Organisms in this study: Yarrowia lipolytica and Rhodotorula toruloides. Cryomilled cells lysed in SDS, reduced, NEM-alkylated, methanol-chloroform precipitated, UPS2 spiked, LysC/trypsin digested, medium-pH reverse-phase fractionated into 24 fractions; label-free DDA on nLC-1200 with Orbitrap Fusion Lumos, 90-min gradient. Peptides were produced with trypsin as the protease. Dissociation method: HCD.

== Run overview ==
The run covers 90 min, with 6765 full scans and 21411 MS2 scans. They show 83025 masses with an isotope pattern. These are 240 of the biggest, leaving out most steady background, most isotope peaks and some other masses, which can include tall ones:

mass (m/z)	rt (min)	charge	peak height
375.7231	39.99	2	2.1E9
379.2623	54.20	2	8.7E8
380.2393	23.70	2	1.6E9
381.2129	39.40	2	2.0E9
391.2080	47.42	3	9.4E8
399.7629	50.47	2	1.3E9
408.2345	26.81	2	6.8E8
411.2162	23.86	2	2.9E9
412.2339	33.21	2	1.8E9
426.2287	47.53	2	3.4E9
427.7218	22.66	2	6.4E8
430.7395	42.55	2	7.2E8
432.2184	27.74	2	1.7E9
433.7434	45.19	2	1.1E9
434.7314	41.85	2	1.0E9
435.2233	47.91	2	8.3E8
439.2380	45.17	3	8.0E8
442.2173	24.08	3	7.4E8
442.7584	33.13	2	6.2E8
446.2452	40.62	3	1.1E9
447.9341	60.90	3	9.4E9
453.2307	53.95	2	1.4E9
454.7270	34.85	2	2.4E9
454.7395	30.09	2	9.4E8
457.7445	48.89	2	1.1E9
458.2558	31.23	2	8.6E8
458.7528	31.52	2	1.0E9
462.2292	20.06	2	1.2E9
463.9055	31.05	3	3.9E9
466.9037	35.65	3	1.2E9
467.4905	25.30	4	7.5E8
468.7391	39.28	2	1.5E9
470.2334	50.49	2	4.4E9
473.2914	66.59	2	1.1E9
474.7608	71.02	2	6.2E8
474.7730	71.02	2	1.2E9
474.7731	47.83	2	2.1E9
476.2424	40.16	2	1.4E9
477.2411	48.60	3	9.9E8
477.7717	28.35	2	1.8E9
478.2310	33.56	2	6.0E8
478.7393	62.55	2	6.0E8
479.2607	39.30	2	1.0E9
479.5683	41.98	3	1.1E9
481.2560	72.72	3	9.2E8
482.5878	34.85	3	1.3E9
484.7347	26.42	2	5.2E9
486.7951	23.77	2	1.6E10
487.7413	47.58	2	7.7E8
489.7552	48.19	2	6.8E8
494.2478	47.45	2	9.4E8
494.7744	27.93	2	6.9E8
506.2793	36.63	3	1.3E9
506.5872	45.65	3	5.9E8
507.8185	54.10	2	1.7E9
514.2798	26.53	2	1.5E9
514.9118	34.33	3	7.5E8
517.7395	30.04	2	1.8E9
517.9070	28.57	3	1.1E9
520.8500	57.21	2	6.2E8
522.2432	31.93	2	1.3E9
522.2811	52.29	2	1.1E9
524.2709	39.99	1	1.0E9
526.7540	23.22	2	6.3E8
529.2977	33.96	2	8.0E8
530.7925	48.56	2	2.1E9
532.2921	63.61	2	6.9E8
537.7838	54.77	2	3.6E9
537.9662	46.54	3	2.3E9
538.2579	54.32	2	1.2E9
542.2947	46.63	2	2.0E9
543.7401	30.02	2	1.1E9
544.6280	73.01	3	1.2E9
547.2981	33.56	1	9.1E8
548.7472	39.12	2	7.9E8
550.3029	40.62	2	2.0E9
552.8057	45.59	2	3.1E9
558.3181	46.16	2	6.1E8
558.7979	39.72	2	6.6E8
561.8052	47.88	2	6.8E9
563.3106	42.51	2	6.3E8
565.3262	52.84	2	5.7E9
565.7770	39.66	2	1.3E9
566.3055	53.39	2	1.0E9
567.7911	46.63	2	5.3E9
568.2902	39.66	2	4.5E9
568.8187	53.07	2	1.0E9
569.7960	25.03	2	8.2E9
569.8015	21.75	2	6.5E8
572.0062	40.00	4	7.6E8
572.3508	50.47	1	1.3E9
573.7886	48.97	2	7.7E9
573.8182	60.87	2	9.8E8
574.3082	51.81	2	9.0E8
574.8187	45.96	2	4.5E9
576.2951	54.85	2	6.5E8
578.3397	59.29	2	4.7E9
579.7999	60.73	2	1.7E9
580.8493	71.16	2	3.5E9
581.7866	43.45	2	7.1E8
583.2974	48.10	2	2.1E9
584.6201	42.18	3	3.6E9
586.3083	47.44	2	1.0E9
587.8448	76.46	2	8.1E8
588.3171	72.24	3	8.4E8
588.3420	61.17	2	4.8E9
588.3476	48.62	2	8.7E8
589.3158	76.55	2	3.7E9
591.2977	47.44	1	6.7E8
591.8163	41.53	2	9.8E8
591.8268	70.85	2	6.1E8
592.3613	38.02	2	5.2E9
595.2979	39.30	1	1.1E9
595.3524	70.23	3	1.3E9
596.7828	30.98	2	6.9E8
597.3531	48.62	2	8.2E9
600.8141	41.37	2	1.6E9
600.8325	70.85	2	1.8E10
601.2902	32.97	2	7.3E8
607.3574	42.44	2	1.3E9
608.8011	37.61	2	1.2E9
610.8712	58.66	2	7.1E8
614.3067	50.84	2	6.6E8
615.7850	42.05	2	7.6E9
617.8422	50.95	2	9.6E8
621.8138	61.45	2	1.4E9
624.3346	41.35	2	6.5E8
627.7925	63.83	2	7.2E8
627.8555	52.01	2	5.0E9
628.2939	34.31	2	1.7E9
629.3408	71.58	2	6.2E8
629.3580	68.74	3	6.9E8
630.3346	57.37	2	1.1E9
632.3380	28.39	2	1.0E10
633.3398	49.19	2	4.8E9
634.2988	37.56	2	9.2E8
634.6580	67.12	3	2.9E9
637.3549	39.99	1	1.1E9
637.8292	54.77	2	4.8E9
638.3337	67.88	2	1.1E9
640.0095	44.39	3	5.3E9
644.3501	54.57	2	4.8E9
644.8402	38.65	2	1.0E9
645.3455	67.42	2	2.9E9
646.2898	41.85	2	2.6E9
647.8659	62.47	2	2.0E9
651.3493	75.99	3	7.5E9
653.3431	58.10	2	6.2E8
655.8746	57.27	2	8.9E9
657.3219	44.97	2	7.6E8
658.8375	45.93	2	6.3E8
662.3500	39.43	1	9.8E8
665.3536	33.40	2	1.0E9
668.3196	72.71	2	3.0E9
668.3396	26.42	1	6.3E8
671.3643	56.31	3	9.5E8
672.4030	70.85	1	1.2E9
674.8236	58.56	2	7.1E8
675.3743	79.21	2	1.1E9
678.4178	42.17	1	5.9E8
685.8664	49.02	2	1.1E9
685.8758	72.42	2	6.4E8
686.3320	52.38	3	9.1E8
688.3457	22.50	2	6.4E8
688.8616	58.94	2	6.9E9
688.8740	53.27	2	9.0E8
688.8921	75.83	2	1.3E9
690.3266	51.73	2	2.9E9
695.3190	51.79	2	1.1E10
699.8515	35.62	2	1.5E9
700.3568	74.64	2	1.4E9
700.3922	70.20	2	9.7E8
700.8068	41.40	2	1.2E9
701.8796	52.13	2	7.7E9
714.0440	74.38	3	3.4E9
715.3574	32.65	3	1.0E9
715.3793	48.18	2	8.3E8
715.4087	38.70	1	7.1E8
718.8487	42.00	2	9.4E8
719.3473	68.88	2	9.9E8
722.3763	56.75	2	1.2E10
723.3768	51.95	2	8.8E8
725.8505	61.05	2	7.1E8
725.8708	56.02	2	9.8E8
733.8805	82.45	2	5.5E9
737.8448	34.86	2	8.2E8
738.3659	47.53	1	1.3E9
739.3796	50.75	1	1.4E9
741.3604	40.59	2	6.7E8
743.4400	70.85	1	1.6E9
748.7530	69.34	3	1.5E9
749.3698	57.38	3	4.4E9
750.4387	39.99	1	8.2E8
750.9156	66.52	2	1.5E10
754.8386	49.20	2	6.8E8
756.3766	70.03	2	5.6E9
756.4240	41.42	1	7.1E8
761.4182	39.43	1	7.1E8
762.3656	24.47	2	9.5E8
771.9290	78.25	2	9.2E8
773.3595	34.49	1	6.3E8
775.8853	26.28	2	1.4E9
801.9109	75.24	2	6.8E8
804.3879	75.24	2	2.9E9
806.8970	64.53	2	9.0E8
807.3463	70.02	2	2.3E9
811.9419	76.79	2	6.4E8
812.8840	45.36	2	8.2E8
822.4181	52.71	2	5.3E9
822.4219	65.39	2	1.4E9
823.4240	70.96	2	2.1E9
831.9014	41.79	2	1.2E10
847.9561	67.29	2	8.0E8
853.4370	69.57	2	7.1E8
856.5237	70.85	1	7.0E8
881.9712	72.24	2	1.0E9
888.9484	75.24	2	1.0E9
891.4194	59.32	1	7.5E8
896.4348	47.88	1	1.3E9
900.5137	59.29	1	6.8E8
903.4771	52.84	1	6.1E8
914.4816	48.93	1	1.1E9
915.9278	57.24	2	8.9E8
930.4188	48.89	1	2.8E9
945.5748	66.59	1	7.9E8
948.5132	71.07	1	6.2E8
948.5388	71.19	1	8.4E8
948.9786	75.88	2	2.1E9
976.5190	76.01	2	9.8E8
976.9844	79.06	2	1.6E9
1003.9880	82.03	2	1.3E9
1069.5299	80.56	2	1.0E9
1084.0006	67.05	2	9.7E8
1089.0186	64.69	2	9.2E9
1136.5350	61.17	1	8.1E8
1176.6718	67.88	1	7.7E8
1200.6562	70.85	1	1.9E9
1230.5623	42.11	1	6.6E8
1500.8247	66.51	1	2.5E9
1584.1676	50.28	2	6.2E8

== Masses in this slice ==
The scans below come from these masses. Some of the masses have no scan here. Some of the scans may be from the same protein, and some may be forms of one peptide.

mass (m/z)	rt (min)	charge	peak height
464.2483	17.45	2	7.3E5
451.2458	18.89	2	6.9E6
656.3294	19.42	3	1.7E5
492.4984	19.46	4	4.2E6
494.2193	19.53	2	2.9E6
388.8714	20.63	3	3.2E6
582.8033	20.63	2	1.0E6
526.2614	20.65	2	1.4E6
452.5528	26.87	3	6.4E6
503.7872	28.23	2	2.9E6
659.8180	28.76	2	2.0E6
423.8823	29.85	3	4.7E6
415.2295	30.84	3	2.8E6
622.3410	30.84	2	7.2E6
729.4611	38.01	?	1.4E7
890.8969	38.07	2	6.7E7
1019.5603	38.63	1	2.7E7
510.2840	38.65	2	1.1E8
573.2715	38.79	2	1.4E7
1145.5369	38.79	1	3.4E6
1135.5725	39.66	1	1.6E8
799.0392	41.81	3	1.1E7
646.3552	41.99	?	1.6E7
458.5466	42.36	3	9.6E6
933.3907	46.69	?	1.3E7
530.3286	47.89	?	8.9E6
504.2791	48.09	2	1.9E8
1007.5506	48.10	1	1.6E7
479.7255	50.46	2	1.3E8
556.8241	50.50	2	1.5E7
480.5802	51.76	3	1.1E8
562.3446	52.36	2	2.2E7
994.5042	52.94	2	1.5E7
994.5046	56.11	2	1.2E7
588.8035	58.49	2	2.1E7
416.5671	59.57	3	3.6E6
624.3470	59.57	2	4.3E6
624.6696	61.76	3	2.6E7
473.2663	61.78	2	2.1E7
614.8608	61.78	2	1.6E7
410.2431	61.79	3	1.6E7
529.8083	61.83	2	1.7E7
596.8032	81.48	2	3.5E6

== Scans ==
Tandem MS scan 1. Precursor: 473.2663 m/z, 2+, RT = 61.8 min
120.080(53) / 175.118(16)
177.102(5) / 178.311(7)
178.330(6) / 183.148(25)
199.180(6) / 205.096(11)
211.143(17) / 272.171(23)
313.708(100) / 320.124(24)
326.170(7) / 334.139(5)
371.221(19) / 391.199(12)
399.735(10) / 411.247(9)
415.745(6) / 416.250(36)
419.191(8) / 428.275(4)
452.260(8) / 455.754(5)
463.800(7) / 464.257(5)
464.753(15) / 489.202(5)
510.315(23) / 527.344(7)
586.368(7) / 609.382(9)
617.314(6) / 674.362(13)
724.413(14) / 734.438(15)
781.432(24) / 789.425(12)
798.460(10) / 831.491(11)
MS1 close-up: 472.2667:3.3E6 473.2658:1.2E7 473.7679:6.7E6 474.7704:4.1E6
What it could be:
* FGDVVRPR [0.99]
Source protein: methylisocitrate lyase (FGENESH: predicted gene_5.362, A0A0K3CIB4)
Labelled peaks: Imm-F at 120.080, y1 at 175.118, a2 at 177.102, b2 at 205.096, y2 at 272.171, y5^2+ at 313.708, b3 at 320.124, y6^2+ at 371.221, a4 at 391.199, y7^2+ at 399.735, y3-NH3 at 411.247, b4 at 419.191, y3 at 428.275, prec-H2O^2+ at 464.257, prec-NH3^2+ at 464.753, y4-NH3 at 510.315, y4 at 527.344, y5-NH3 at 609.382, b6 at 674.362, y6-NH3 at 724.413, y7-NH3 at 781.432, y7 at 798.460

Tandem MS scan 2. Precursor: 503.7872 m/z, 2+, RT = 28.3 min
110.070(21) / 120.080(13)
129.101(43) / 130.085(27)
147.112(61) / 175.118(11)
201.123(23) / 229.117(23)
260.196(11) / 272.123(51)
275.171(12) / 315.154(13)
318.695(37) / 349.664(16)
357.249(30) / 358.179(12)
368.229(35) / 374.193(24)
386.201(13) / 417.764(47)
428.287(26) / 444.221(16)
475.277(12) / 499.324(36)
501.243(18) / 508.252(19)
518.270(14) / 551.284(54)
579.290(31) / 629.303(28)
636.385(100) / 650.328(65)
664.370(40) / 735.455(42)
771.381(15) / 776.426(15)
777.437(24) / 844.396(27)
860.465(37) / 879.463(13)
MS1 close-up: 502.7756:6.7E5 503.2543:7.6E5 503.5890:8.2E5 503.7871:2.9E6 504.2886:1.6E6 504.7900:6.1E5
What it could be:
* GDVVHAAPIK [0.99]
Source protein: Origin recognition complex subunit 1 (FGENESH: predicted gene_7.104, A0A0K3CFZ7)
Labelled peaks: Imm-H at 110.070, y1-H2O at 129.101, y1-NH3 at 130.085, y1 at 147.112, y2 at 260.196, b3 at 272.123, y6^2+ at 318.695, y3 at 357.249, y7^2+ at 368.229, b8^2+ at 374.193, y8^2+ at 417.764, y4 at 428.287, y9^2+ at 475.277, y5 at 499.324, b5 at 508.252, b6 at 579.290, y6 at 636.385, b7 at 650.328, y7 at 735.455, b9 at 860.465
Further peaks fit a co-eluting peptide: ARTDGQSQIFEQK (3+, m/z 503.25): y2 at 275.171, b4 at 444.221, b5 at 501.243, y4 at 551.284, b6 at 629.303, y5 at 664.370, b8 at 844.396, y7 at 879.463

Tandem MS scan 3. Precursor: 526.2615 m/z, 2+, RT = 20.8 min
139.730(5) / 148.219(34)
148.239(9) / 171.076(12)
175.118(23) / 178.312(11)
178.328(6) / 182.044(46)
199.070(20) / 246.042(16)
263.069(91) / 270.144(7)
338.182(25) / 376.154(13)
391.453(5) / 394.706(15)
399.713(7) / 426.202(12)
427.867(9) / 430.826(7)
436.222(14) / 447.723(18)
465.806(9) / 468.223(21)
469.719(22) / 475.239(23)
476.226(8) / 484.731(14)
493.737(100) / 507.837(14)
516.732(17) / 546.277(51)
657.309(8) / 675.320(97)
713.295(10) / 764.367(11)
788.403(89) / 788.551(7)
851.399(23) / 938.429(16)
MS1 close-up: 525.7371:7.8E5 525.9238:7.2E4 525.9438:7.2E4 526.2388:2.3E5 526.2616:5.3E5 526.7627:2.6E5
What it could be:
* LSSSTTHYR [0.99]
Source protein: Putative signal sequence binding protein (FGENESH: predicted gene_9.52, A0A0K3CK94)
Labelled peaks: y1 at 175.118, b3-H2O at 270.144, y2 at 338.182, y7^2+ at 426.202, y8^2+ at 469.719, y3 at 475.239, y6 at 764.367, y7 at 851.399, y8 at 938.429

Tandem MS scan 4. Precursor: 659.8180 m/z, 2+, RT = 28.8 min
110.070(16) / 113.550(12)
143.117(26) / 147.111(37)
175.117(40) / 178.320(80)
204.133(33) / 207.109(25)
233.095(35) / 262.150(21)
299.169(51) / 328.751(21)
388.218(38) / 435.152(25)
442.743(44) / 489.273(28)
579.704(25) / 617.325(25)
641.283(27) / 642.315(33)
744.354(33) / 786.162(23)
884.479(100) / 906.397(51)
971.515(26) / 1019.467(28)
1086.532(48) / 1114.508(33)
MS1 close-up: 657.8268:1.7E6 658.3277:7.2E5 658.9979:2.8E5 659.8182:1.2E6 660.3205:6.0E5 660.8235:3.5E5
What it could be:
* MTDSPAVQTPGSK [0.99]
Source protein: methylisocitrate lyase (FGENESH: predicted gene_5.362, A0A0K3CIB4)
Labelled peaks: y1 at 147.111, b2 at 233.095, int AVQ at 299.169, y4 at 388.218, b4 at 435.152, y9^2+ at 442.743, y5 at 489.273, y6 at 617.325, y9 at 884.479, y10 at 971.515, y11 at 1086.532

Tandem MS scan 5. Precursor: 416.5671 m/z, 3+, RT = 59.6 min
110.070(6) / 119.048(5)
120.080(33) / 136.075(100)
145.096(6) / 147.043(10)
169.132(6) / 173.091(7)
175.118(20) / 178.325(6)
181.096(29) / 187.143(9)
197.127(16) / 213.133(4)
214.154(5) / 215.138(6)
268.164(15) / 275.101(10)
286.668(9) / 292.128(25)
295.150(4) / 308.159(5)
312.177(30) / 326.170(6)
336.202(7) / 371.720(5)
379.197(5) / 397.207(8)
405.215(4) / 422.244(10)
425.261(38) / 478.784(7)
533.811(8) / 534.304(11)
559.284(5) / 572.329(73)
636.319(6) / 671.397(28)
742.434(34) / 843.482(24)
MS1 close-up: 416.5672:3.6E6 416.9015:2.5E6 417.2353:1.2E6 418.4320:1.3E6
What it could be:
* YQLTAVFIHR [0.99]
Source protein: ubiquitinyl hydrolase 1 (FGENESH: predicted gene_2.633, A0A0K3C9Q1)
Labelled peaks: Imm-H at 110.070, Imm-F at 120.080, Imm-Y at 136.075, int TA-CO at 145.096, int TA at 173.091, y1 at 175.118, int LT-CO at 187.143, int LT-H2O at 197.127, y3^2+ at 213.133, int LT at 215.138, b2-NH3 at 275.101, y4^2+ at 286.668, b2 at 292.128, y2-NH3 at 295.150, y2 at 312.177, y5^2+ at 336.202, y6^2+ at 371.720, b3 at 405.215, y7^2+ at 422.244, y3 at 425.261, y8^2+ at 478.784, y9-H2O^2+ at 533.811, y9-NH3^2+ at 534.304, b5-H2O at 559.284, y4 at 572.329, y5 at 671.397, y6 at 742.434, y7 at 843.482

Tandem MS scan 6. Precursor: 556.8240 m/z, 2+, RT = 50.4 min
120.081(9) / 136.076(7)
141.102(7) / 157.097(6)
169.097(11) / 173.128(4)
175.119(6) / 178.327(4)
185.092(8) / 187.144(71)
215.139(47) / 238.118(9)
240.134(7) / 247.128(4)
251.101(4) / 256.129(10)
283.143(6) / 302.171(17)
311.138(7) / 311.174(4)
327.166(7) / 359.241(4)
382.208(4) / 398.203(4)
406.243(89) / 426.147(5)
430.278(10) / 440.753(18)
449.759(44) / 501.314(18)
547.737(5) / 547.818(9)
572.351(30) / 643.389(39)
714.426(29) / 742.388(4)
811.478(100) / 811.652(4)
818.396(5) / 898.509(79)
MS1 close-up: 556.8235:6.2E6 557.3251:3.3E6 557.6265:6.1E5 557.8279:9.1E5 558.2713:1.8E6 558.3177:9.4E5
What it could be:
* TLSPAAAAALAR [0.99]
Source protein: RHTO0S07e03246g2_1 (RHTO0S_07e03246g, A0A061B4X3)
Labelled peaks: int PA-CO at 141.102, int SP-CO at 157.097, int PA at 169.097, y1 at 175.119, int SP at 185.092, a2 at 187.144, b2 at 215.139, int SPA-H2O at 238.118, int PAA at 240.134, int SPA at 256.129, b3 at 302.171, int PAAA at 311.174, int SPAA at 327.166, y3 at 359.241, int PAAAA at 382.208, y9^2+ at 406.243, y4 at 430.278, y10-H2O^2+ at 440.753, y10^2+ at 449.759, y5 at 501.314, prec-H2O^2+ at 547.818, y6 at 572.351, y7 at 643.389, y8 at 714.426, y9 at 811.478, y10 at 898.509

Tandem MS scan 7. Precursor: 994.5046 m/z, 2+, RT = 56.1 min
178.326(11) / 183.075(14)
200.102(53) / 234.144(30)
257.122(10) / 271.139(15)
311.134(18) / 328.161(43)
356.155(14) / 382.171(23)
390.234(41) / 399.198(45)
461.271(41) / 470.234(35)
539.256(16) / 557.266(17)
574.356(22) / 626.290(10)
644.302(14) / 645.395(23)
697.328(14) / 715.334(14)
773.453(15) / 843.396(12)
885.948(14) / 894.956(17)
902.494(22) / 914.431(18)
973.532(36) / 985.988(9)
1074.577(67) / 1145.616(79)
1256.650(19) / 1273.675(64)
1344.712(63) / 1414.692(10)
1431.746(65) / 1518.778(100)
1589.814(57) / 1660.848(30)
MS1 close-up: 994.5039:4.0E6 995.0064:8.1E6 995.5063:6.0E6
What it could be:
* AQQAASSAQATAQ[Deamidated]QALAGVSK [0.95]
Source protein: F-type H+-transporting ATPase subunit g (FGENESH: predicted gene_1.635, A0A0K3C563)
Labelled peaks: b2-NH3 at 183.075, b2 at 200.102, y2 at 234.144, int QQ at 257.122, int QAA at 271.139, b3-NH3 at 311.134, b3 at 328.161, b4-NH3 at 382.171, y4 at 390.234, b4 at 399.198, y5 at 461.271, b5 at 470.234, b6-H2O at 539.256, b6 at 557.266, y6 at 574.356, b7-H2O at 626.290, b7 at 644.302, y7 at 645.395, b8-H2O at 697.328, b8 at 715.334, y8 at 773.453, b9 at 843.396, y19-H2O^2+ at 885.948, y19^2+ at 894.956, y9 at 902.494, b10 at 914.431, y10 at 973.532, prec-NH3^2+ at 985.988, y11 at 1074.577, y12 at 1145.616, y13-NH3 at 1256.650, y13 at 1273.675, y14 at 1344.712, y15 at 1431.746, y16 at 1518.778, y17 at 1589.814, y18 at 1660.848

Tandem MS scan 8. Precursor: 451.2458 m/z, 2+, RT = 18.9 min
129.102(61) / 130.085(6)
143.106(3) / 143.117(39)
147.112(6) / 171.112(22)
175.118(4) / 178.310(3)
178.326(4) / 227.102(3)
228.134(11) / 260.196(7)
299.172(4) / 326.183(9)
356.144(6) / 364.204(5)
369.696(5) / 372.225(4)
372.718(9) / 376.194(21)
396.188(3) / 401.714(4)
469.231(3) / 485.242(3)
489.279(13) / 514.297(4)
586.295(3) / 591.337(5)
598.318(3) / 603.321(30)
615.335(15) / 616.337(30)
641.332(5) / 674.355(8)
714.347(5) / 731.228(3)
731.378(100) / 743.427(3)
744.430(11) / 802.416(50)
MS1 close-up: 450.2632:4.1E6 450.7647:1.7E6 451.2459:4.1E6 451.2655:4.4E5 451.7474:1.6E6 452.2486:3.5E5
What it could be:
* VAGANLSNR [0.99]
Source protein: methylisocitrate lyase (FGENESH: predicted gene_5.362, A0A0K3CIB4)
Labelled peaks: a2 at 143.117, b2 at 171.112, y1 at 175.118, b3 at 228.134, b4 at 299.172, y3 at 376.194, b5-NH3 at 396.188, y8^2+ at 401.714, y4 at 489.279, y5-NH3 at 586.295, y5 at 603.321, y6 at 674.355, y7-NH3 at 714.347, y7 at 731.378, y8 at 802.416

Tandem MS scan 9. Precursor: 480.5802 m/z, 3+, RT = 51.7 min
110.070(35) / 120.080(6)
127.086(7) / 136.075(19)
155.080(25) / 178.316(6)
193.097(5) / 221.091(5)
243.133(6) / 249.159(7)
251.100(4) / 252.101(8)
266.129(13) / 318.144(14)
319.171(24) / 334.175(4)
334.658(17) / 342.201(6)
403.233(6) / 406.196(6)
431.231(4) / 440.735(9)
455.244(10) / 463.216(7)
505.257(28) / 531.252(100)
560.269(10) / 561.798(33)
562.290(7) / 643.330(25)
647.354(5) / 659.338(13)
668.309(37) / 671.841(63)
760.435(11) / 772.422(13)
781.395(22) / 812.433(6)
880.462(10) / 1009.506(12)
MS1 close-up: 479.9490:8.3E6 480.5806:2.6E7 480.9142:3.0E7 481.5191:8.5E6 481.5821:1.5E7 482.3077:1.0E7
What it could be:
* PGYLEVLHPDGSR [0.99]
Source protein: methylisocitrate lyase (FGENESH: predicted gene_5.362, A0A0K3CIB4)
Labelled peaks: Imm-H at 110.070, a2 at 127.086, Imm-Y at 136.075, b2 at 155.080, int GY-CO at 193.097, int GY at 221.091, int LE at 243.133, y5^2+ at 266.129, b3 at 318.144, y3 at 319.171, int GYL at 334.175, y6^2+ at 334.658, int LEV at 342.201, a4 at 403.233, int YLE at 406.196, b4 at 431.231, y8^2+ at 440.735, b8^2+ at 455.244, int GYLE at 463.216, y9^2+ at 505.257, y5 at 531.252, b5 at 560.269, y10^2+ at 561.798, y11^2+ at 643.330, b6 at 659.338, y6 at 668.309, y12^2+ at 671.841, b7 at 772.422, y7 at 781.395, y8 at 880.462, y9 at 1009.506

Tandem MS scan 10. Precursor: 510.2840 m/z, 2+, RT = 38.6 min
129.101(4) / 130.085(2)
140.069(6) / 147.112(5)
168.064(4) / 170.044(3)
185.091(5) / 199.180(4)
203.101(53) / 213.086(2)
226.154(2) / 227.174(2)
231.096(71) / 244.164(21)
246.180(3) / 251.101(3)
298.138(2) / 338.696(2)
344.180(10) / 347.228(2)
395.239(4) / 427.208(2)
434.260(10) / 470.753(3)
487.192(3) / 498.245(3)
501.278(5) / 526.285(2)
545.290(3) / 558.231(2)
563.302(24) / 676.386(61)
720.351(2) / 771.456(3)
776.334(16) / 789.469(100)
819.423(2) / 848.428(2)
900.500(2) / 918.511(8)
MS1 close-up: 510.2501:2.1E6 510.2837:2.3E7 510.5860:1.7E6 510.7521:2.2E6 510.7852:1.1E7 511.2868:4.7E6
What it could be:
* TEILESTVK [0.99]
Source protein: methylisocitrate lyase (FGENESH: predicted gene_5.362, A0A0K3CIB4)
Labelled peaks: y1-H2O at 129.101, y1-NH3 at 130.085, y1 at 147.112, int IL-CO at 199.180, a2 at 203.101, b2-H2O at 213.086, int IL at 227.174, b2 at 231.096, y2 at 246.180, y6^2+ at 338.696, b3 at 344.180, y3 at 347.228, y7^2+ at 395.239, y4 at 434.260, prec-H2O^2+ at 501.278, y5-H2O at 545.290, y5 at 563.302, y6 at 676.386, y7-H2O at 771.456, y7 at 789.469, y8-H2O at 900.500, y8 at 918.511

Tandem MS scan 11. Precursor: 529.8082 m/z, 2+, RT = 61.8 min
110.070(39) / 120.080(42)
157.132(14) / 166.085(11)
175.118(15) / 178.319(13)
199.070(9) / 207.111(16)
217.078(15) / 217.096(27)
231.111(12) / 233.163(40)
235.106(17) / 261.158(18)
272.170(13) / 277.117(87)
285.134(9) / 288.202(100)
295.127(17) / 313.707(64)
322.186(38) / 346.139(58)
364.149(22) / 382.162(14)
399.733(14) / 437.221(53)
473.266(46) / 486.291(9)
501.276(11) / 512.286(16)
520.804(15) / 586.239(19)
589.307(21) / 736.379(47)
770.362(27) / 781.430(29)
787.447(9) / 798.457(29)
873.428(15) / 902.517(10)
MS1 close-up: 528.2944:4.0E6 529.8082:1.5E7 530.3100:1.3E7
Compared with scan 1, this peptide measures about 113.08 Da heavier. Shared peaks include scan 1's y1, y2, y5^2+, y7 and y7^2+. Moved by the same mass: that scan's b6 to 787.447 (b7 here).
What it could be:
* LFGDVVRPR [0.98]
Source protein: methylisocitrate lyase (FGENESH: predicted gene_5.362, A0A0K3CIB4)
Labelled peaks: Imm-F at 120.080, y1 at 175.118, a2 at 233.163, b2 at 261.158, y2 at 272.170, y5^2+ at 313.707, y7^2+ at 399.733, y8^2+ at 473.266, prec-H2O^2+ at 520.804, y7-NH3 at 781.430, b7 at 787.447, y7 at 798.457

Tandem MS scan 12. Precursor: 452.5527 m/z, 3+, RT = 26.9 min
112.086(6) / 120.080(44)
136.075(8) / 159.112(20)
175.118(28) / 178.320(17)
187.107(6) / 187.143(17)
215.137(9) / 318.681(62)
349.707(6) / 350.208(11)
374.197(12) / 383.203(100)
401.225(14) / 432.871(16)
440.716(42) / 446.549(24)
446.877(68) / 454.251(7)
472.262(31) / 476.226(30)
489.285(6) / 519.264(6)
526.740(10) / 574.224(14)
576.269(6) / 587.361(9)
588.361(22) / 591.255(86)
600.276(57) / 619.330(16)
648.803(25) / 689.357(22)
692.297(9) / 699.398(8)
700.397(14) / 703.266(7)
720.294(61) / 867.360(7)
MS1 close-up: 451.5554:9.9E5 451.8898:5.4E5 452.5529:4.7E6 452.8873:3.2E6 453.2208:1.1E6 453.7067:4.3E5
What it could be:
* RFGDDEFASRR [0.99]
Source protein: RRM domain-containing protein (AAT19DRAFT_9652, A0A2T0A2U8)
Labelled peaks: Imm-R-NH3 at 112.086, Imm-F at 120.080, y1 at 175.118, y5^2+ at 318.681, y6-H2O^2+ at 374.197, y6^2+ at 383.203, y3-NH3 at 401.225, y7^2+ at 440.716, prec-H2O^3+ at 446.549, prec-NH3^3+ at 446.877, y4-NH3 at 472.262, b4 at 476.226, y4 at 489.285, y9^2+ at 526.740, b5-NH3 at 574.224, b5 at 591.255, y10^2+ at 600.276, y5-NH3 at 619.330, a6 at 692.297, b6-NH3 at 703.266, b6 at 720.294, b7 at 867.360

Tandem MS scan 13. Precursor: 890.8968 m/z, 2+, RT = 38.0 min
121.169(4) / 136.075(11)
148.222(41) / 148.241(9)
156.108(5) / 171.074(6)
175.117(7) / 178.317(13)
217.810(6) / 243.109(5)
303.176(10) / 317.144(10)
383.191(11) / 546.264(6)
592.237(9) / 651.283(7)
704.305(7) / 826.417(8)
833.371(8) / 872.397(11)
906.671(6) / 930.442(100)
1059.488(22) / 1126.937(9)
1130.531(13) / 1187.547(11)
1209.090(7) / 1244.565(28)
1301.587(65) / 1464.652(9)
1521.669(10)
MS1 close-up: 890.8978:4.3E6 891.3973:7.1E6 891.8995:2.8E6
What it could be:
* STAGYGGGAEPSWQEGAR [0.99]
Source protein: ubiquitinyl hydrolase 1 (FGENESH: predicted gene_2.633, A0A0K3C9Q1)
Labelled peaks: Imm-Y at 136.075, b2-H2O at 171.074, y1 at 175.117, int GGGA at 243.109, y3 at 303.176, b4 at 317.144, b8 at 651.283, b9-H2O at 704.305, y8 at 930.442, y9 at 1059.488, y10 at 1130.531, y11 at 1187.547, y12 at 1244.565, y13 at 1301.587, y14 at 1464.652, y15 at 1521.669

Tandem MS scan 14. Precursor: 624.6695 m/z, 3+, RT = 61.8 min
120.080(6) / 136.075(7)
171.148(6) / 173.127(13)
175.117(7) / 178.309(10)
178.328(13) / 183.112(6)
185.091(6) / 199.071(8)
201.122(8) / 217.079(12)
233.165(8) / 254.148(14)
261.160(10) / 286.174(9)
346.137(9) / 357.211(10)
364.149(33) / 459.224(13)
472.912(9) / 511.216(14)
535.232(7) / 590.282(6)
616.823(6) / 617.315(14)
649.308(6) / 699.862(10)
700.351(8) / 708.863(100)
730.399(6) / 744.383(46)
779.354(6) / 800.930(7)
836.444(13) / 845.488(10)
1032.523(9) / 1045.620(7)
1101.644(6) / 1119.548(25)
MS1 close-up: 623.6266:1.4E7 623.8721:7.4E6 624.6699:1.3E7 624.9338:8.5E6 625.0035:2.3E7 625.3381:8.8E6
What it could be:
* VTALAPSLSSNTLSFHAR [0.99]
Source protein: Putative signal sequence binding protein (FGENESH: predicted gene_9.52, A0A0K3CK94)
Labelled peaks: Imm-F at 120.080, a2 at 173.127, y1 at 175.117, b2-H2O at 183.112, int PS at 185.091, b2 at 201.122, b3-H2O at 254.148, int TAL at 286.174, int TALA at 357.211, y11^2+ at 616.823, y5 at 617.315, y13-H2O^2+ at 699.862, y13-NH3^2+ at 700.351, y13^2+ at 708.863, y6 at 730.399, y14^2+ at 744.383, y15^2+ at 800.930, y16^2+ at 836.444, y9 at 1032.523, y10 at 1119.548

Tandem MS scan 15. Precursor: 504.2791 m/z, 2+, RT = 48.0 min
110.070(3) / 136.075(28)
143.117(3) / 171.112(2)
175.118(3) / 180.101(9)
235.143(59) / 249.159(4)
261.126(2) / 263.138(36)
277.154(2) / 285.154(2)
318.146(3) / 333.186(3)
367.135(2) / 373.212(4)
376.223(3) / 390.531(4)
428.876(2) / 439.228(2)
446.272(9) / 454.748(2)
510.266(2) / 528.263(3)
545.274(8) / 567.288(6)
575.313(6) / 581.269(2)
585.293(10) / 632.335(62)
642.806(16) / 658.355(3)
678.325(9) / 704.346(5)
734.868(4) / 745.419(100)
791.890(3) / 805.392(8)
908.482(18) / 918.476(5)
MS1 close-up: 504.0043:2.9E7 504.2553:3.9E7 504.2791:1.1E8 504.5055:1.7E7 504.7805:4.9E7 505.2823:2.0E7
What it could be:
* VYLGELSAR [0.99]
Source protein: NADPH--cytochrome P450 reductase (AAT19DRAFT_13286, A0A2T0AE44)
Labelled peaks: Imm-Y at 136.075, int LG-CO at 143.117, int LG at 171.112, y1 at 175.118, a2 at 235.143, int YL-CO at 249.159, b2 at 263.138, int YL at 277.154, y3 at 333.186, y7^2+ at 373.212, b3 at 376.223, y4 at 446.272, y8^2+ at 454.748, y5 at 575.313, y6 at 632.335, y7 at 745.419, y8 at 908.482
Further peaks fit a co-eluting peptide: IM[Oxidation]GLNLADGGHLTHGAYTR (4+, m/z 504.00): b2 at 261.126, b3 at 318.146, y3 at 439.228, y4 at 510.266, b5 at 545.274, y5 at 567.288, b6 at 658.355, y6 at 704.346, y7 at 805.392, y8 at 918.476

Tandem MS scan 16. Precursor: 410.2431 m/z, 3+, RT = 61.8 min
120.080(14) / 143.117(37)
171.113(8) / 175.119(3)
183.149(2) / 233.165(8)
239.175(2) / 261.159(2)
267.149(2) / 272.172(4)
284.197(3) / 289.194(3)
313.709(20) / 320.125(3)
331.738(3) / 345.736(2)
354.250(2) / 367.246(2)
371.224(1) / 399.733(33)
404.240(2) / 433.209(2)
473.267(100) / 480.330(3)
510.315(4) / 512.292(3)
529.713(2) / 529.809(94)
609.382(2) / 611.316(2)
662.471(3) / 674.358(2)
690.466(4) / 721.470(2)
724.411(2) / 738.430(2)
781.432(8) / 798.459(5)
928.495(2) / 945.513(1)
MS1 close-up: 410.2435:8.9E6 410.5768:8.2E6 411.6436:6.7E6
Relative to scan 11, the neutral mass is about 170.11 Da heavier. Shared peaks include that scan's y1, y2, y5^2+, y7, y7^2+ and y8^2+.
What it could be:
* GLLFGDVVRPR [0.99]
Source protein: methylisocitrate lyase (FGENESH: predicted gene_5.362, A0A0K3CIB4)
Labelled peaks: Imm-F at 120.080, a2 at 143.117, b2 at 171.113, y1 at 175.119, int LF-CO at 233.165, int LF at 261.159, y2 at 272.172, b3 at 284.197, y5^2+ at 313.709, int FGD at 320.125, y6^2+ at 371.224, y7^2+ at 399.733, prec-H2O^3+ at 404.240, int LFGD at 433.209, y8^2+ at 473.267, y4-NH3 at 510.315, y9^2+ at 529.809, y5-NH3 at 609.382, y6-NH3 at 724.411, y7-NH3 at 781.432, y7 at 798.459, y8-NH3 at 928.495

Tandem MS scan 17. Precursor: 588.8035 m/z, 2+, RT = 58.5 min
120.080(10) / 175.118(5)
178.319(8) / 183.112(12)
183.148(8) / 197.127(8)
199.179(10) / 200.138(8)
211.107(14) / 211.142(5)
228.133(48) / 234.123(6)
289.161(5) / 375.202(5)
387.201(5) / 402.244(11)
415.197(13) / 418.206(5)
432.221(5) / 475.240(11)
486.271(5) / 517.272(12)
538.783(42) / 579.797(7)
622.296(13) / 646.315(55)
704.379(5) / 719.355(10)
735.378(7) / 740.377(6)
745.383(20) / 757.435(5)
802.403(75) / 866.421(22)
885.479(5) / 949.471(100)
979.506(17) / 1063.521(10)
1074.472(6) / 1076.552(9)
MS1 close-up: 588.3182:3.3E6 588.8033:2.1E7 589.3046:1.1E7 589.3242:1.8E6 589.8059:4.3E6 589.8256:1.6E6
What it could be:
* LNFGVEDLNR [0.99]
Source protein: Conserved oligomeric Golgi complex subunit 5 (FGENESH: predicted gene_11.326, A0A0K3CJW8)
Labelled peaks: Imm-F at 120.080, y1 at 175.118, a2 at 200.138, b2-NH3 at 211.107, b2 at 228.133, y2 at 289.161, b3 at 375.202, y3 at 402.244, b4-NH3 at 415.197, int NFGV at 418.206, b4 at 432.221, y8^2+ at 475.240, y4 at 517.272, prec-H2O^2+ at 579.797, y5 at 646.315, y6 at 745.383, y7 at 802.403, y8 at 949.471, y9 at 1063.521

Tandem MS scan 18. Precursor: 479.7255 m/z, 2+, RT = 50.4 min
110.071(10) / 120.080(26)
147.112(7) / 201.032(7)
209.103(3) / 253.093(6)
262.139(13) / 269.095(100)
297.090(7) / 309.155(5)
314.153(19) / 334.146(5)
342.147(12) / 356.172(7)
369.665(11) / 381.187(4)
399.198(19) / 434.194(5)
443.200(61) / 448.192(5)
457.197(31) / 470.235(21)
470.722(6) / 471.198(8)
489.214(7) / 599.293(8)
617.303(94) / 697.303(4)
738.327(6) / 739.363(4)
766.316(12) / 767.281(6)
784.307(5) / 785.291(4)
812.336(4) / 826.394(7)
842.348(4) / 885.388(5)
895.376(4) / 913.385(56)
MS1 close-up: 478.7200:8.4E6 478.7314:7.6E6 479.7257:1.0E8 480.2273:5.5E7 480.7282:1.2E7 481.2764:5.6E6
What it could be:
* C[Nethylmaleimide]IFAHDK [0.99]
Source protein: Putative signal sequence binding protein (FGENESH: predicted gene_9.52, A0A0K3CK94)
Labelled peaks: Imm-H at 110.071, Imm-F at 120.080, y1 at 147.112, int AH at 209.103, int HD at 253.093, y2 at 262.139, y5^2+ at 309.155, a2 at 314.153, b2 at 342.147, int FAH at 356.172, y3-H2O at 381.187, y3 at 399.198, y4 at 470.235, prec-H2O^2+ at 470.722, int FAHD at 471.198, b3 at 489.214, y5-H2O at 599.293, y5 at 617.303, b6 at 812.336

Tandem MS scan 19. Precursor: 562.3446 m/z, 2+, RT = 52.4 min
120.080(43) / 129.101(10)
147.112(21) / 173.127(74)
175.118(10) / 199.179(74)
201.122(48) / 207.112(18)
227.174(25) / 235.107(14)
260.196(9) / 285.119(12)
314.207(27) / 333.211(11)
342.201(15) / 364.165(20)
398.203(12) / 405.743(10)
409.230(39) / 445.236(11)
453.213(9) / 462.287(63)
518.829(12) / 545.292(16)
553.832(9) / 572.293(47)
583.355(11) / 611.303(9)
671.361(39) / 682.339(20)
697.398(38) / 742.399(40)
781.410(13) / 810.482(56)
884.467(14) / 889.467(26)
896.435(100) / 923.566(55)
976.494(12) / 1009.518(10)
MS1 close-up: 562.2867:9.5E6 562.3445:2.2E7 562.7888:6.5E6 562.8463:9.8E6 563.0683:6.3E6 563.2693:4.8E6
What it could be:
* SLLLNHLSVK [0.99]
Source protein: Beta-lactamase-like protein (FGENESH: predicted gene_2.3, A0A0K3C7Z1)
Labelled peaks: y1-H2O at 129.101, y1 at 147.112, a2 at 173.127, b2 at 201.122, b3 at 314.207, y3 at 333.211, y7^2+ at 405.743, y8^2+ at 462.287, y9^2+ at 518.829, prec-NH3^2+ at 553.832, y5 at 583.355, y6 at 697.398, y7 at 810.482, y8 at 923.566
Further peaks fit a co-eluting peptide: LIDVATEYAK (2+, m/z 561.80): b2 at 227.174, b3 at 342.201, y5 at 611.303, y6 at 682.339, b7 at 742.399, y7 at 781.410, y8 at 896.435, b9 at 976.494, y9 at 1009.518

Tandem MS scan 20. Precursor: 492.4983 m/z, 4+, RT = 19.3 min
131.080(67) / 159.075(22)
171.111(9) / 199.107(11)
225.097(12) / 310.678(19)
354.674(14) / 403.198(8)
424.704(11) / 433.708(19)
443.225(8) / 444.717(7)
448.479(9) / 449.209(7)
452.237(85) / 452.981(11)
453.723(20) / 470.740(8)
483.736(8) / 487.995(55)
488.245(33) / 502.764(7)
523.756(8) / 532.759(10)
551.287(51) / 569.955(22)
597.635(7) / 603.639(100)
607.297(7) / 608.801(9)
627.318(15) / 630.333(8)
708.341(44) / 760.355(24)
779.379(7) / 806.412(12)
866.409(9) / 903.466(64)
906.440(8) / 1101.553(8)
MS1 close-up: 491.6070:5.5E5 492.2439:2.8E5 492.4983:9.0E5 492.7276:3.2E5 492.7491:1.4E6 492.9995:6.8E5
What it could be:
* SATTRPHDPTPGEYRGPK [0.99]
Source protein: RRM domain-containing protein (AAT19DRAFT_9652, A0A2T0A2U8)
Labelled peaks: a2 at 131.080, b2 at 159.075, int PT-CO at 171.111, int PT at 199.107, y5^2+ at 310.678, b8-H2O^2+ at 424.704, b8^2+ at 433.708, y8^2+ at 452.237, y16^4+ at 452.981, y17^4+ at 470.740, prec-H2O^4+ at 487.995, prec-NH3^4+ at 488.245, y9^2+ at 502.764, b10-H2O^2+ at 523.756, b10^2+ at 532.759, y10^2+ at 551.287, y15^3+ at 569.955, y16^3+ at 603.639, y11^2+ at 608.801, y17^3+ at 627.318, y7 at 806.412, b8 at 866.409, y8 at 903.466

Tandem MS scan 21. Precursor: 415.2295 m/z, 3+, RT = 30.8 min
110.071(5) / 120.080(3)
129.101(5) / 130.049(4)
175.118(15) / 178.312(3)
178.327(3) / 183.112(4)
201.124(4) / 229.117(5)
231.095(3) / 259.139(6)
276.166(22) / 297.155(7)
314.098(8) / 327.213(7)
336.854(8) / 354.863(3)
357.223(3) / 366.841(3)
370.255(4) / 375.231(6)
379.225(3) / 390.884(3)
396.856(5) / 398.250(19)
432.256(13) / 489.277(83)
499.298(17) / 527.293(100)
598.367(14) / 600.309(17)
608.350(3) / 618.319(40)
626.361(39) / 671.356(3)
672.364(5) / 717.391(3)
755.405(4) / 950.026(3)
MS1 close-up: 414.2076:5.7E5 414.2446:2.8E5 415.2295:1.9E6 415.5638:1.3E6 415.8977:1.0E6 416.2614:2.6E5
What it could be:
* RGLAEVEGGVTR [0.99]
Source protein: Conserved oligomeric Golgi complex subunit 5 (FGENESH: predicted gene_11.326, A0A0K3CJW8)
Labelled peaks: y1 at 175.118, int VT-H2O at 183.112, int VT at 201.124, int EV at 229.117, y2-NH3 at 259.139, y2 at 276.166, b3 at 327.213, y3-H2O at 357.223, a4 at 370.255, y3 at 375.231, b4 at 398.250, y4 at 432.256, y5 at 489.277, a5 at 499.298, b5 at 527.293, a6 at 598.367, y6-H2O at 600.309, b6-H2O at 608.350, y6 at 618.319, b6 at 626.361, y7 at 717.391, b7 at 755.405

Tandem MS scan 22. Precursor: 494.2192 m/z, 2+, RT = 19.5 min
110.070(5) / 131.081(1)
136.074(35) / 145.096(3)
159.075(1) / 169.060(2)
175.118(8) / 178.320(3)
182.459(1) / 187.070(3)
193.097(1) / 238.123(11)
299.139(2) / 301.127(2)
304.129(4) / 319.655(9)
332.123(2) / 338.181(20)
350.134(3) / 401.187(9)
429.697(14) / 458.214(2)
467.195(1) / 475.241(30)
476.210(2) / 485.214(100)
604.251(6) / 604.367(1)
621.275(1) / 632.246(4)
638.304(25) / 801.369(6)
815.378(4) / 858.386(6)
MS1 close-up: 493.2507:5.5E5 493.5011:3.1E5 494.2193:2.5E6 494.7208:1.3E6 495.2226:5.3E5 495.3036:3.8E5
What it could be:
* EGYYHYR [0.99]
Source protein: methylisocitrate lyase (FGENESH: predicted gene_5.362, A0A0K3CIB4)
Labelled peaks: Imm-H at 110.070, Imm-Y at 136.074, a2 at 159.075, b2-H2O at 169.060, y1 at 175.118, b2 at 187.070, int YH at 301.127, y4^2+ at 319.655, b3-H2O at 332.123, y2 at 338.181, b3 at 350.134, y5^2+ at 401.187, y6^2+ at 429.697, y3-NH3 at 458.214, y3 at 475.241, prec-H2O^2+ at 485.214, y4-NH3 at 621.275, b5-H2O at 632.246, y4 at 638.304, y5 at 801.369, y6 at 858.386

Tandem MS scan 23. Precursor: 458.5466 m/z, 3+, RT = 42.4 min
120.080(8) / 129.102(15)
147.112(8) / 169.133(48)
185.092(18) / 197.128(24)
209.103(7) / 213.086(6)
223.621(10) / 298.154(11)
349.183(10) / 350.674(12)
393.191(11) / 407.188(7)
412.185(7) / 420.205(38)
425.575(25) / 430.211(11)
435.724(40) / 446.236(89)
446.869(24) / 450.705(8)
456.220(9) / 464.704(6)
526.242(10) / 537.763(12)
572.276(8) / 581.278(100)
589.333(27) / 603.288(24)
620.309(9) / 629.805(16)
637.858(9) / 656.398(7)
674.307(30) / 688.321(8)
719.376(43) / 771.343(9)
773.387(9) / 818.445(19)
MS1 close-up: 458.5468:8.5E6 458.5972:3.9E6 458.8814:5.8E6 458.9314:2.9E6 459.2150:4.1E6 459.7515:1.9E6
What it could be:
* DPSRFPC[Nethylmaleimide]PSSR [0.99]
Source protein: methylisocitrate lyase (FGENESH: predicted gene_5.362, A0A0K3CIB4)
Labelled peaks: Imm-F at 120.080, a2 at 185.092, b2 at 213.086, y4^2+ at 223.621, y3 at 349.183, b6^2+ at 350.674, y10^3+ at 420.205, y4 at 446.236, y7-H2O^2+ at 450.705, b4 at 456.220, b7^2+ at 464.704, y8^2+ at 537.763, y9-H2O^2+ at 572.276, y9^2+ at 581.278, b5 at 603.288, y10^2+ at 629.805, y6 at 771.343

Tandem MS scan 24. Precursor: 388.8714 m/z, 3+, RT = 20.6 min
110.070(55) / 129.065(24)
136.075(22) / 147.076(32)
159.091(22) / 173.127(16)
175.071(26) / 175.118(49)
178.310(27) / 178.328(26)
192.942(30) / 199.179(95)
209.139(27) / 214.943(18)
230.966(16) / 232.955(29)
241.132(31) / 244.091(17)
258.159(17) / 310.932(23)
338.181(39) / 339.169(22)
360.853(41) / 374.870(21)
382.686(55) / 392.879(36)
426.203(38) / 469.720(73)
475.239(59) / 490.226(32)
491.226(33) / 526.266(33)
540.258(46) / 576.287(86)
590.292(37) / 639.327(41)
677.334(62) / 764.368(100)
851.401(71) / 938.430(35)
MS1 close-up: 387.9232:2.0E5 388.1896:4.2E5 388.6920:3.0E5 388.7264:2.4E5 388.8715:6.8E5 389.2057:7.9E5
Relative to scan 3, the neutral mass is about 113.08 Da heavier. The two peak together, so the shorter may have broken off the longer in the ion source. The peaks in common include that scan's y1, y2, y3, y6, y7, y7^2+, y8 and y8^2+.
What it could be:
* ILSSSTTHYR [0.99]
Source protein: Putative signal sequence binding protein (FGENESH: predicted gene_9.52, A0A0K3CK94)
Labelled peaks: Imm-H at 110.070, Imm-Y at 136.075, int SS-CO at 147.076, int SS at 175.071, y1 at 175.118, a2 at 199.179, y2 at 338.181, y5^2+ at 339.169, y6^2+ at 382.686, y7^2+ at 426.203, y8^2+ at 469.720, y3 at 475.239, y9^2+ at 526.266, y4 at 576.287, y5 at 677.334, y6 at 764.368, y7 at 851.401, y8 at 938.430

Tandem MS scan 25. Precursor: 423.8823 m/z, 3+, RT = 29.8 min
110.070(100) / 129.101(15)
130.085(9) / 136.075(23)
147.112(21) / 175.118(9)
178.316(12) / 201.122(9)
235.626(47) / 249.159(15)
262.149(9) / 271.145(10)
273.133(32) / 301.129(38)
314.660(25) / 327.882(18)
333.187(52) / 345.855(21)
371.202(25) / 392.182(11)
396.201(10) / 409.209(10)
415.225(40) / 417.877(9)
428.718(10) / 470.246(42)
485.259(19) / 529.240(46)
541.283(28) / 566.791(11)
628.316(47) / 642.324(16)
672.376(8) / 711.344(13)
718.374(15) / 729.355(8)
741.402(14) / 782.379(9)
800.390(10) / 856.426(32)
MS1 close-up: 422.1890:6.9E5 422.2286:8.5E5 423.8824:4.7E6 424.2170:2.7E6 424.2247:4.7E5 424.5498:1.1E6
What it could be:
* HYLDISAHASR [0.99]
Source protein: NADPH--cytochrome P450 reductase (AAT19DRAFT_13286, A0A2T0AE44)
Labelled peaks: Imm-H at 110.070, Imm-Y at 136.075, y1 at 175.118, int IS at 201.122, y4^2+ at 235.626, y2 at 262.149, y5^2+ at 271.145, a2 at 273.133, b2 at 301.129, y6^2+ at 314.660, y3 at 333.187, y7^2+ at 371.202, int YLD at 392.182, b3-H2O at 396.201, prec-H2O^3+ at 417.877, y8^2+ at 428.718, y4 at 470.246, y9^2+ at 485.259, b4 at 529.240, y5 at 541.283, y10^2+ at 566.791, y6 at 628.316, b5 at 642.324, b6-H2O at 711.344, b6 at 729.355, y7 at 741.402, b7-H2O at 782.379, b7 at 800.390, y8 at 856.426

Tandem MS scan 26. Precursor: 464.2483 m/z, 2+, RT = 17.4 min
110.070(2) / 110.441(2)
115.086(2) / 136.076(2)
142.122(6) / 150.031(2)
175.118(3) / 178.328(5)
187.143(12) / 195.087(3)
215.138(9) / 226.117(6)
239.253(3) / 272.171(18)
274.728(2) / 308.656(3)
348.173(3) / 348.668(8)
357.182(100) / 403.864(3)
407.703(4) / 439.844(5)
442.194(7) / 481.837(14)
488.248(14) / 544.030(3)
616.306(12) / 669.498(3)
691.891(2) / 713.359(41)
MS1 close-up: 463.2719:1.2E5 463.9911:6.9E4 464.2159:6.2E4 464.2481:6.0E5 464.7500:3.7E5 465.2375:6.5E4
What it could be:
* LTPQSEPR [0.99]
Source protein: Protein transport protein SEC22 (AAT19DRAFT_14417, A0A2T0ABN3)
Labelled peaks: y1 at 175.118, a2 at 187.143, b2 at 215.138, int PQ at 226.117, y2 at 272.171, y5^2+ at 308.656, y6-H2O^2+ at 348.173, y6-NH3^2+ at 348.668, y6^2+ at 357.182, y7^2+ at 407.703, int PQSE at 442.194, y4 at 488.248, y5 at 616.306, y6 at 713.359

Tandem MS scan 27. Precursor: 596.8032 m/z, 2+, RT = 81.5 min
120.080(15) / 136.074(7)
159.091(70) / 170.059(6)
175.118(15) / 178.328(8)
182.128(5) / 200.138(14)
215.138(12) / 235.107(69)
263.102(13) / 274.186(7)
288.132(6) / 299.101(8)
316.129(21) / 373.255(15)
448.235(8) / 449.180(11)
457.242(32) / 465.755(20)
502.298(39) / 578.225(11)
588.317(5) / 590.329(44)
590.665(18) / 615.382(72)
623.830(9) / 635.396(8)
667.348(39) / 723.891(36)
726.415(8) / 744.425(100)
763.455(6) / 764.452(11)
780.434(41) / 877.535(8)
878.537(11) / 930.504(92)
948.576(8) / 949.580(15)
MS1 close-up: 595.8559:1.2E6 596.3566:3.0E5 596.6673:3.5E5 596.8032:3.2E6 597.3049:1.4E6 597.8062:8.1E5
What it could be:
* DFWELEVVR [0.99]
Source protein: Beta-lactamase-like protein (FGENESH: predicted gene_2.3, A0A0K3C7Z1)
Labelled peaks: Imm-F at 120.080, Imm-W at 159.091, y1 at 175.118, a2 at 235.107, b2 at 263.102, y2 at 274.186, int WE-CO at 288.132, int WE at 316.129, y3 at 373.255, b3 at 449.180, y7-NH3^2+ at 457.242, y7^2+ at 465.755, y4 at 502.298, b4 at 578.225, y5 at 615.382, y6-H2O at 726.415, y6 at 744.425, y7 at 930.504

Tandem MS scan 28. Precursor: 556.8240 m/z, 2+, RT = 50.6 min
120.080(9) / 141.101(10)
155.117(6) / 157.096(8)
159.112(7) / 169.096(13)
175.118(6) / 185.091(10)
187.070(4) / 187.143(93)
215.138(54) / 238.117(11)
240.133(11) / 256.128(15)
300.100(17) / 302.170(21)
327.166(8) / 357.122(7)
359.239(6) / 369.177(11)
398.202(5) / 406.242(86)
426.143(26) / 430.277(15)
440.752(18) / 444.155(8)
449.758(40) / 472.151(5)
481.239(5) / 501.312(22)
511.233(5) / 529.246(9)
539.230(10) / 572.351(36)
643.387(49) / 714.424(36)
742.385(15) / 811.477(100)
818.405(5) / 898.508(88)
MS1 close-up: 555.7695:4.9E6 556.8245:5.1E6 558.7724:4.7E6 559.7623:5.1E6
The same precursor as scan 6 and at about the same time. Recurring here: scan 6's y5, y6, y7, y8, y9, y9^2+, y10 and y10^2+.
What it could be:
* TLSPAAAAALAR [0.99]
Source protein: RHTO0S07e03246g2_1 (RHTO0S_07e03246g, A0A061B4X3)
Labelled peaks: int PA-CO at 141.101, int SP-CO at 157.096, int PA at 169.096, y1 at 175.118, int SP at 185.091, a2 at 187.143, b2 at 215.138, int SPA-H2O at 238.117, int PAA at 240.133, int SPA at 256.128, b3 at 302.170, int SPAA at 327.166, y3 at 359.239, y9^2+ at 406.242, y4 at 430.277, y10-H2O^2+ at 440.752, y10^2+ at 449.758, y5 at 501.312, y6 at 572.351, y7 at 643.387, y8 at 714.424, y9 at 811.477, y10 at 898.508

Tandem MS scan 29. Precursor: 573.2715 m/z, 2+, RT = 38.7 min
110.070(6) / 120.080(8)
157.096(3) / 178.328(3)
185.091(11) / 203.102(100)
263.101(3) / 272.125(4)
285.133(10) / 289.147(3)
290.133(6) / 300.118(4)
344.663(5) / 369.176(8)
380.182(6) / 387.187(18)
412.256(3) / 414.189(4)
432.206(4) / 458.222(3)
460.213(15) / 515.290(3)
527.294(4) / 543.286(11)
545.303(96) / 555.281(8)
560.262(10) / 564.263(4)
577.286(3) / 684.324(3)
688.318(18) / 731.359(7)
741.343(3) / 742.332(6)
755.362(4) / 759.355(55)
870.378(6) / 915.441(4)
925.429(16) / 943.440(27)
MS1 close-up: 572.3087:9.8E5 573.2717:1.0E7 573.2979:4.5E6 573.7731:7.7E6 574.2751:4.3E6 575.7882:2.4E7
What it could be:
* HFFQQAPSPS [0.99]
Source protein: F-type H+-transporting ATPase subunit g (FGENESH: predicted gene_1.635, A0A0K3C563)
Labelled peaks: Imm-H at 110.070, Imm-F at 120.080, y2-H2O at 185.091, y2 at 203.102, y3-H2O at 272.125, b2 at 285.133, y3 at 290.133, b5^2+ at 344.663, y4-H2O at 369.176, b6^2+ at 380.182, y4 at 387.187, b3-H2O at 414.189, b3 at 432.206, y5 at 458.222, b4 at 560.262, prec-H2O^2+ at 564.263, b5 at 688.318, a6 at 731.359, b6-H2O at 741.343, b6-NH3 at 742.332, b6 at 759.355, a8 at 915.441, b8-H2O at 925.429, b8 at 943.440

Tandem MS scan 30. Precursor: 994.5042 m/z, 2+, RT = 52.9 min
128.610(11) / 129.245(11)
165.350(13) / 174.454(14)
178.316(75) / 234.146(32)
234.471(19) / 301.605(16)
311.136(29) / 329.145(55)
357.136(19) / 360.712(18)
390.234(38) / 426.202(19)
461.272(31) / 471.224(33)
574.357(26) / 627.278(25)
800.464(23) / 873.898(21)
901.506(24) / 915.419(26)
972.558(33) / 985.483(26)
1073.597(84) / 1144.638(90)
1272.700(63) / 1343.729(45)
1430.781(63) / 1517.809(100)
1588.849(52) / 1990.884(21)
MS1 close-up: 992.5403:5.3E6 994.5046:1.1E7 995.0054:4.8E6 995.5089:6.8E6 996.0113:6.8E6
The same precursor as scan 7, but 3 min earlier. A modification may sit on another residue here, which would move the fragments between the two sites. Shared peaks include scan 7's y2, y4, y5 and y6.
What it could be:
* AQ[Deamidated]QAASSAQATAQQALAGVSK [0.85]
* AQQ[Deamidated]AASSAQATAQQALAGVSK [0.10]
Source protein: F-type H+-transporting ATPase subunit g (FGENESH: predicted gene_1.635, A0A0K3C563)
Labelled peaks under the best match: y2 at 234.146, b3-H2O at 311.136, b3 at 329.145, y4 at 390.234, y5 at 461.272, b5 at 471.224, y6 at 574.357, b7-H2O at 627.278, y9 at 901.506, b10 at 915.419, y10 at 972.558, prec-H2O^2+ at 985.483, y11 at 1073.597, y12 at 1144.638, y13 at 1272.700, y14 at 1343.729, y15 at 1430.781, y16 at 1517.809, y17 at 1588.849

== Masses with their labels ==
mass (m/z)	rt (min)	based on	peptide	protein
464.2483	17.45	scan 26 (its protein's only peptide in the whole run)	LTPQSEPR	Protein transport protein SEC22 (A0A2T0ABN3) (rests on one peptide)
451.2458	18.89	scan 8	VAGANLSNR	methylisocitrate lyase (A0A0K3CIB4)
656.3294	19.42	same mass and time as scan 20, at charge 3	SATTRPHDPTPGEYRGPK	RRM domain-containing protein (A0A2T0A2U8)
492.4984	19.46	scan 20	SATTRPHDPTPGEYRGPK	RRM domain-containing protein (A0A2T0A2U8)
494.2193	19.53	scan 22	EGYYHYR	methylisocitrate lyase (A0A0K3CIB4)
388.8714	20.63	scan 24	ILSSSTTHYR	Putative signal sequence binding protein (A0A0K3CK94)
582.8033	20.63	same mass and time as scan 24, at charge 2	ILSSSTTHYR	Putative signal sequence binding protein (A0A0K3CK94)
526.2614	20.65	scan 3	LSSSTTHYR	Putative signal sequence binding protein (A0A0K3CK94)
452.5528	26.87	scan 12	RFGDDEFASRR	RRM domain-containing protein (A0A2T0A2U8)
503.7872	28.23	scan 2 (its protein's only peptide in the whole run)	GDVVHAAPIK	Origin recognition complex subunit 1 (A0A0K3CFZ7) (rests on one peptide)
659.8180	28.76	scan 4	MTDSPAVQTPGSK	methylisocitrate lyase (A0A0K3CIB4)
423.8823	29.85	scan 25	HYLDISAHASR	NADPH--cytochrome P450 reductase (A0A2T0AE44)
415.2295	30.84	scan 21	RGLAEVEGGVTR	Conserved oligomeric Golgi complex subunit 5 (A0A0K3CJW8)
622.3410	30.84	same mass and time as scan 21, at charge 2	RGLAEVEGGVTR	Conserved oligomeric Golgi complex subunit 5 (A0A0K3CJW8)
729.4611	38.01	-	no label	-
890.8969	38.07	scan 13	STAGYGGGAEPSWQEGAR	ubiquitinyl hydrolase 1 (A0A0K3C9Q1)
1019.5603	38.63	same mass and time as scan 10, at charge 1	TEILESTVK	methylisocitrate lyase (A0A0K3CIB4)
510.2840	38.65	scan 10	TEILESTVK	methylisocitrate lyase (A0A0K3CIB4)
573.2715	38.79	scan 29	HFFQQAPSPS	F-type H+-transporting ATPase subunit g (A0A0K3C563)
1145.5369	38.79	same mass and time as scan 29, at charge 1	HFFQQAPSPS	F-type H+-transporting ATPase subunit g (A0A0K3C563)
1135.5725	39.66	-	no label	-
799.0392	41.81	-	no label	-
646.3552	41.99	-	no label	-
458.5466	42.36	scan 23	DPSRFPC[Nethylmaleimide]PSSR	methylisocitrate lyase (A0A0K3CIB4)
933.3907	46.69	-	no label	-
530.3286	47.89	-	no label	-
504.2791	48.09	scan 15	VYLGELSAR	NADPH--cytochrome P450 reductase (A0A2T0AE44)
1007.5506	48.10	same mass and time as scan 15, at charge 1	VYLGELSAR	NADPH--cytochrome P450 reductase (A0A2T0AE44)
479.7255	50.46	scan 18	C[Nethylmaleimide]IFAHDK	Putative signal sequence binding protein (A0A0K3CK94)
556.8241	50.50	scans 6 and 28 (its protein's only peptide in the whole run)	TLSPAAAAALAR	RHTO0S07e03246g2_1 (A0A061B4X3) (rests on one peptide)
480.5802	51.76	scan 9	PGYLEVLHPDGSR	methylisocitrate lyase (A0A0K3CIB4)
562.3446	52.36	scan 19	SLLLNHLSVK	Beta-lactamase-like protein (A0A0K3C7Z1)
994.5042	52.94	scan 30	AQ[Deamidated]QAASSAQATAQQALAGVSK (site uncertain)	F-type H+-transporting ATPase subunit g (A0A0K3C563)
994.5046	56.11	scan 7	AQQAASSAQATAQ[Deamidated]QALAGVSK	F-type H+-transporting ATPase subunit g (A0A0K3C563)
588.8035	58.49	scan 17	LNFGVEDLNR	Conserved oligomeric Golgi complex subunit 5 (A0A0K3CJW8)
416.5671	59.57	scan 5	YQLTAVFIHR	ubiquitinyl hydrolase 1 (A0A0K3C9Q1)
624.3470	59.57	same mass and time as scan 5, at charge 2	YQLTAVFIHR	ubiquitinyl hydrolase 1 (A0A0K3C9Q1)
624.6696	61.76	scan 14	VTALAPSLSSNTLSFHAR	Putative signal sequence binding protein (A0A0K3CK94)
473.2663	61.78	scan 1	FGDVVRPR	methylisocitrate lyase (A0A0K3CIB4)
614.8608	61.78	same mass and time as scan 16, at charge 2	GLLFGDVVRPR	methylisocitrate lyase (A0A0K3CIB4)
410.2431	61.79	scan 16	GLLFGDVVRPR	methylisocitrate lyase (A0A0K3CIB4)
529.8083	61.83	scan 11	LFGDVVRPR	methylisocitrate lyase (A0A0K3CIB4)
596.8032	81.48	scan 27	DFWELEVVR	Beta-lactamase-like protein (A0A0K3C7Z1)

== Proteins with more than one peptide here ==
- Scans 1, 4, 8, 9, 10, 11, 16, 22 and 23: 9 peptides of methylisocitrate lyase (FGENESH: predicted gene_5.362, A0A0K3CIB4). These scans cover residues 1-13, 54-75, 80-90, 278-288, 1277-1285 and 1310-1316 of its 1481 residues.
- Scans 3, 14, 18 and 24: 4 peptides of Putative signal sequence binding protein (FGENESH: predicted gene_9.52, A0A0K3CK94). These scans cover residues 107-116, 128-145 and 193-199 of its 1506 residues.
- Scans 5 and 13: 2 peptides of ubiquitinyl hydrolase 1 (FGENESH: predicted gene_2.633, A0A0K3C9Q1). These scans cover residues 202-219 and 1458-1467 of its 1536 residues.
- Scans 7, 29 and 30: 2 peptides of F-type H+-transporting ATPase subunit g (FGENESH: predicted gene_1.635, A0A0K3C563). These scans cover residues 30-50 and 106-115 of its 165 residues.
- Scans 12 and 20: 2 peptides of RRM domain-containing protein (AAT19DRAFT_9652, A0A2T0A2U8). These scans cover residues 79-107 of its 260 residues.
- Scans 15 and 25: 2 peptides of NADPH--cytochrome P450 reductase (AAT19DRAFT_13286, A0A2T0AE44). These scans cover residues 253-261 and 368-378 of its 739 residues.
- Scans 17 and 21: 2 peptides of Conserved oligomeric Golgi complex subunit 5 (FGENESH: predicted gene_11.326, A0A0K3CJW8). These scans cover residues 79-88 and 120-131 of its 887 residues.
- Scans 19 and 27: 2 peptides of Beta-lactamase-like protein (FGENESH: predicted gene_2.3, A0A0K3C7Z1). These scans cover residues 358-367 and 420-428 of its 440 residues.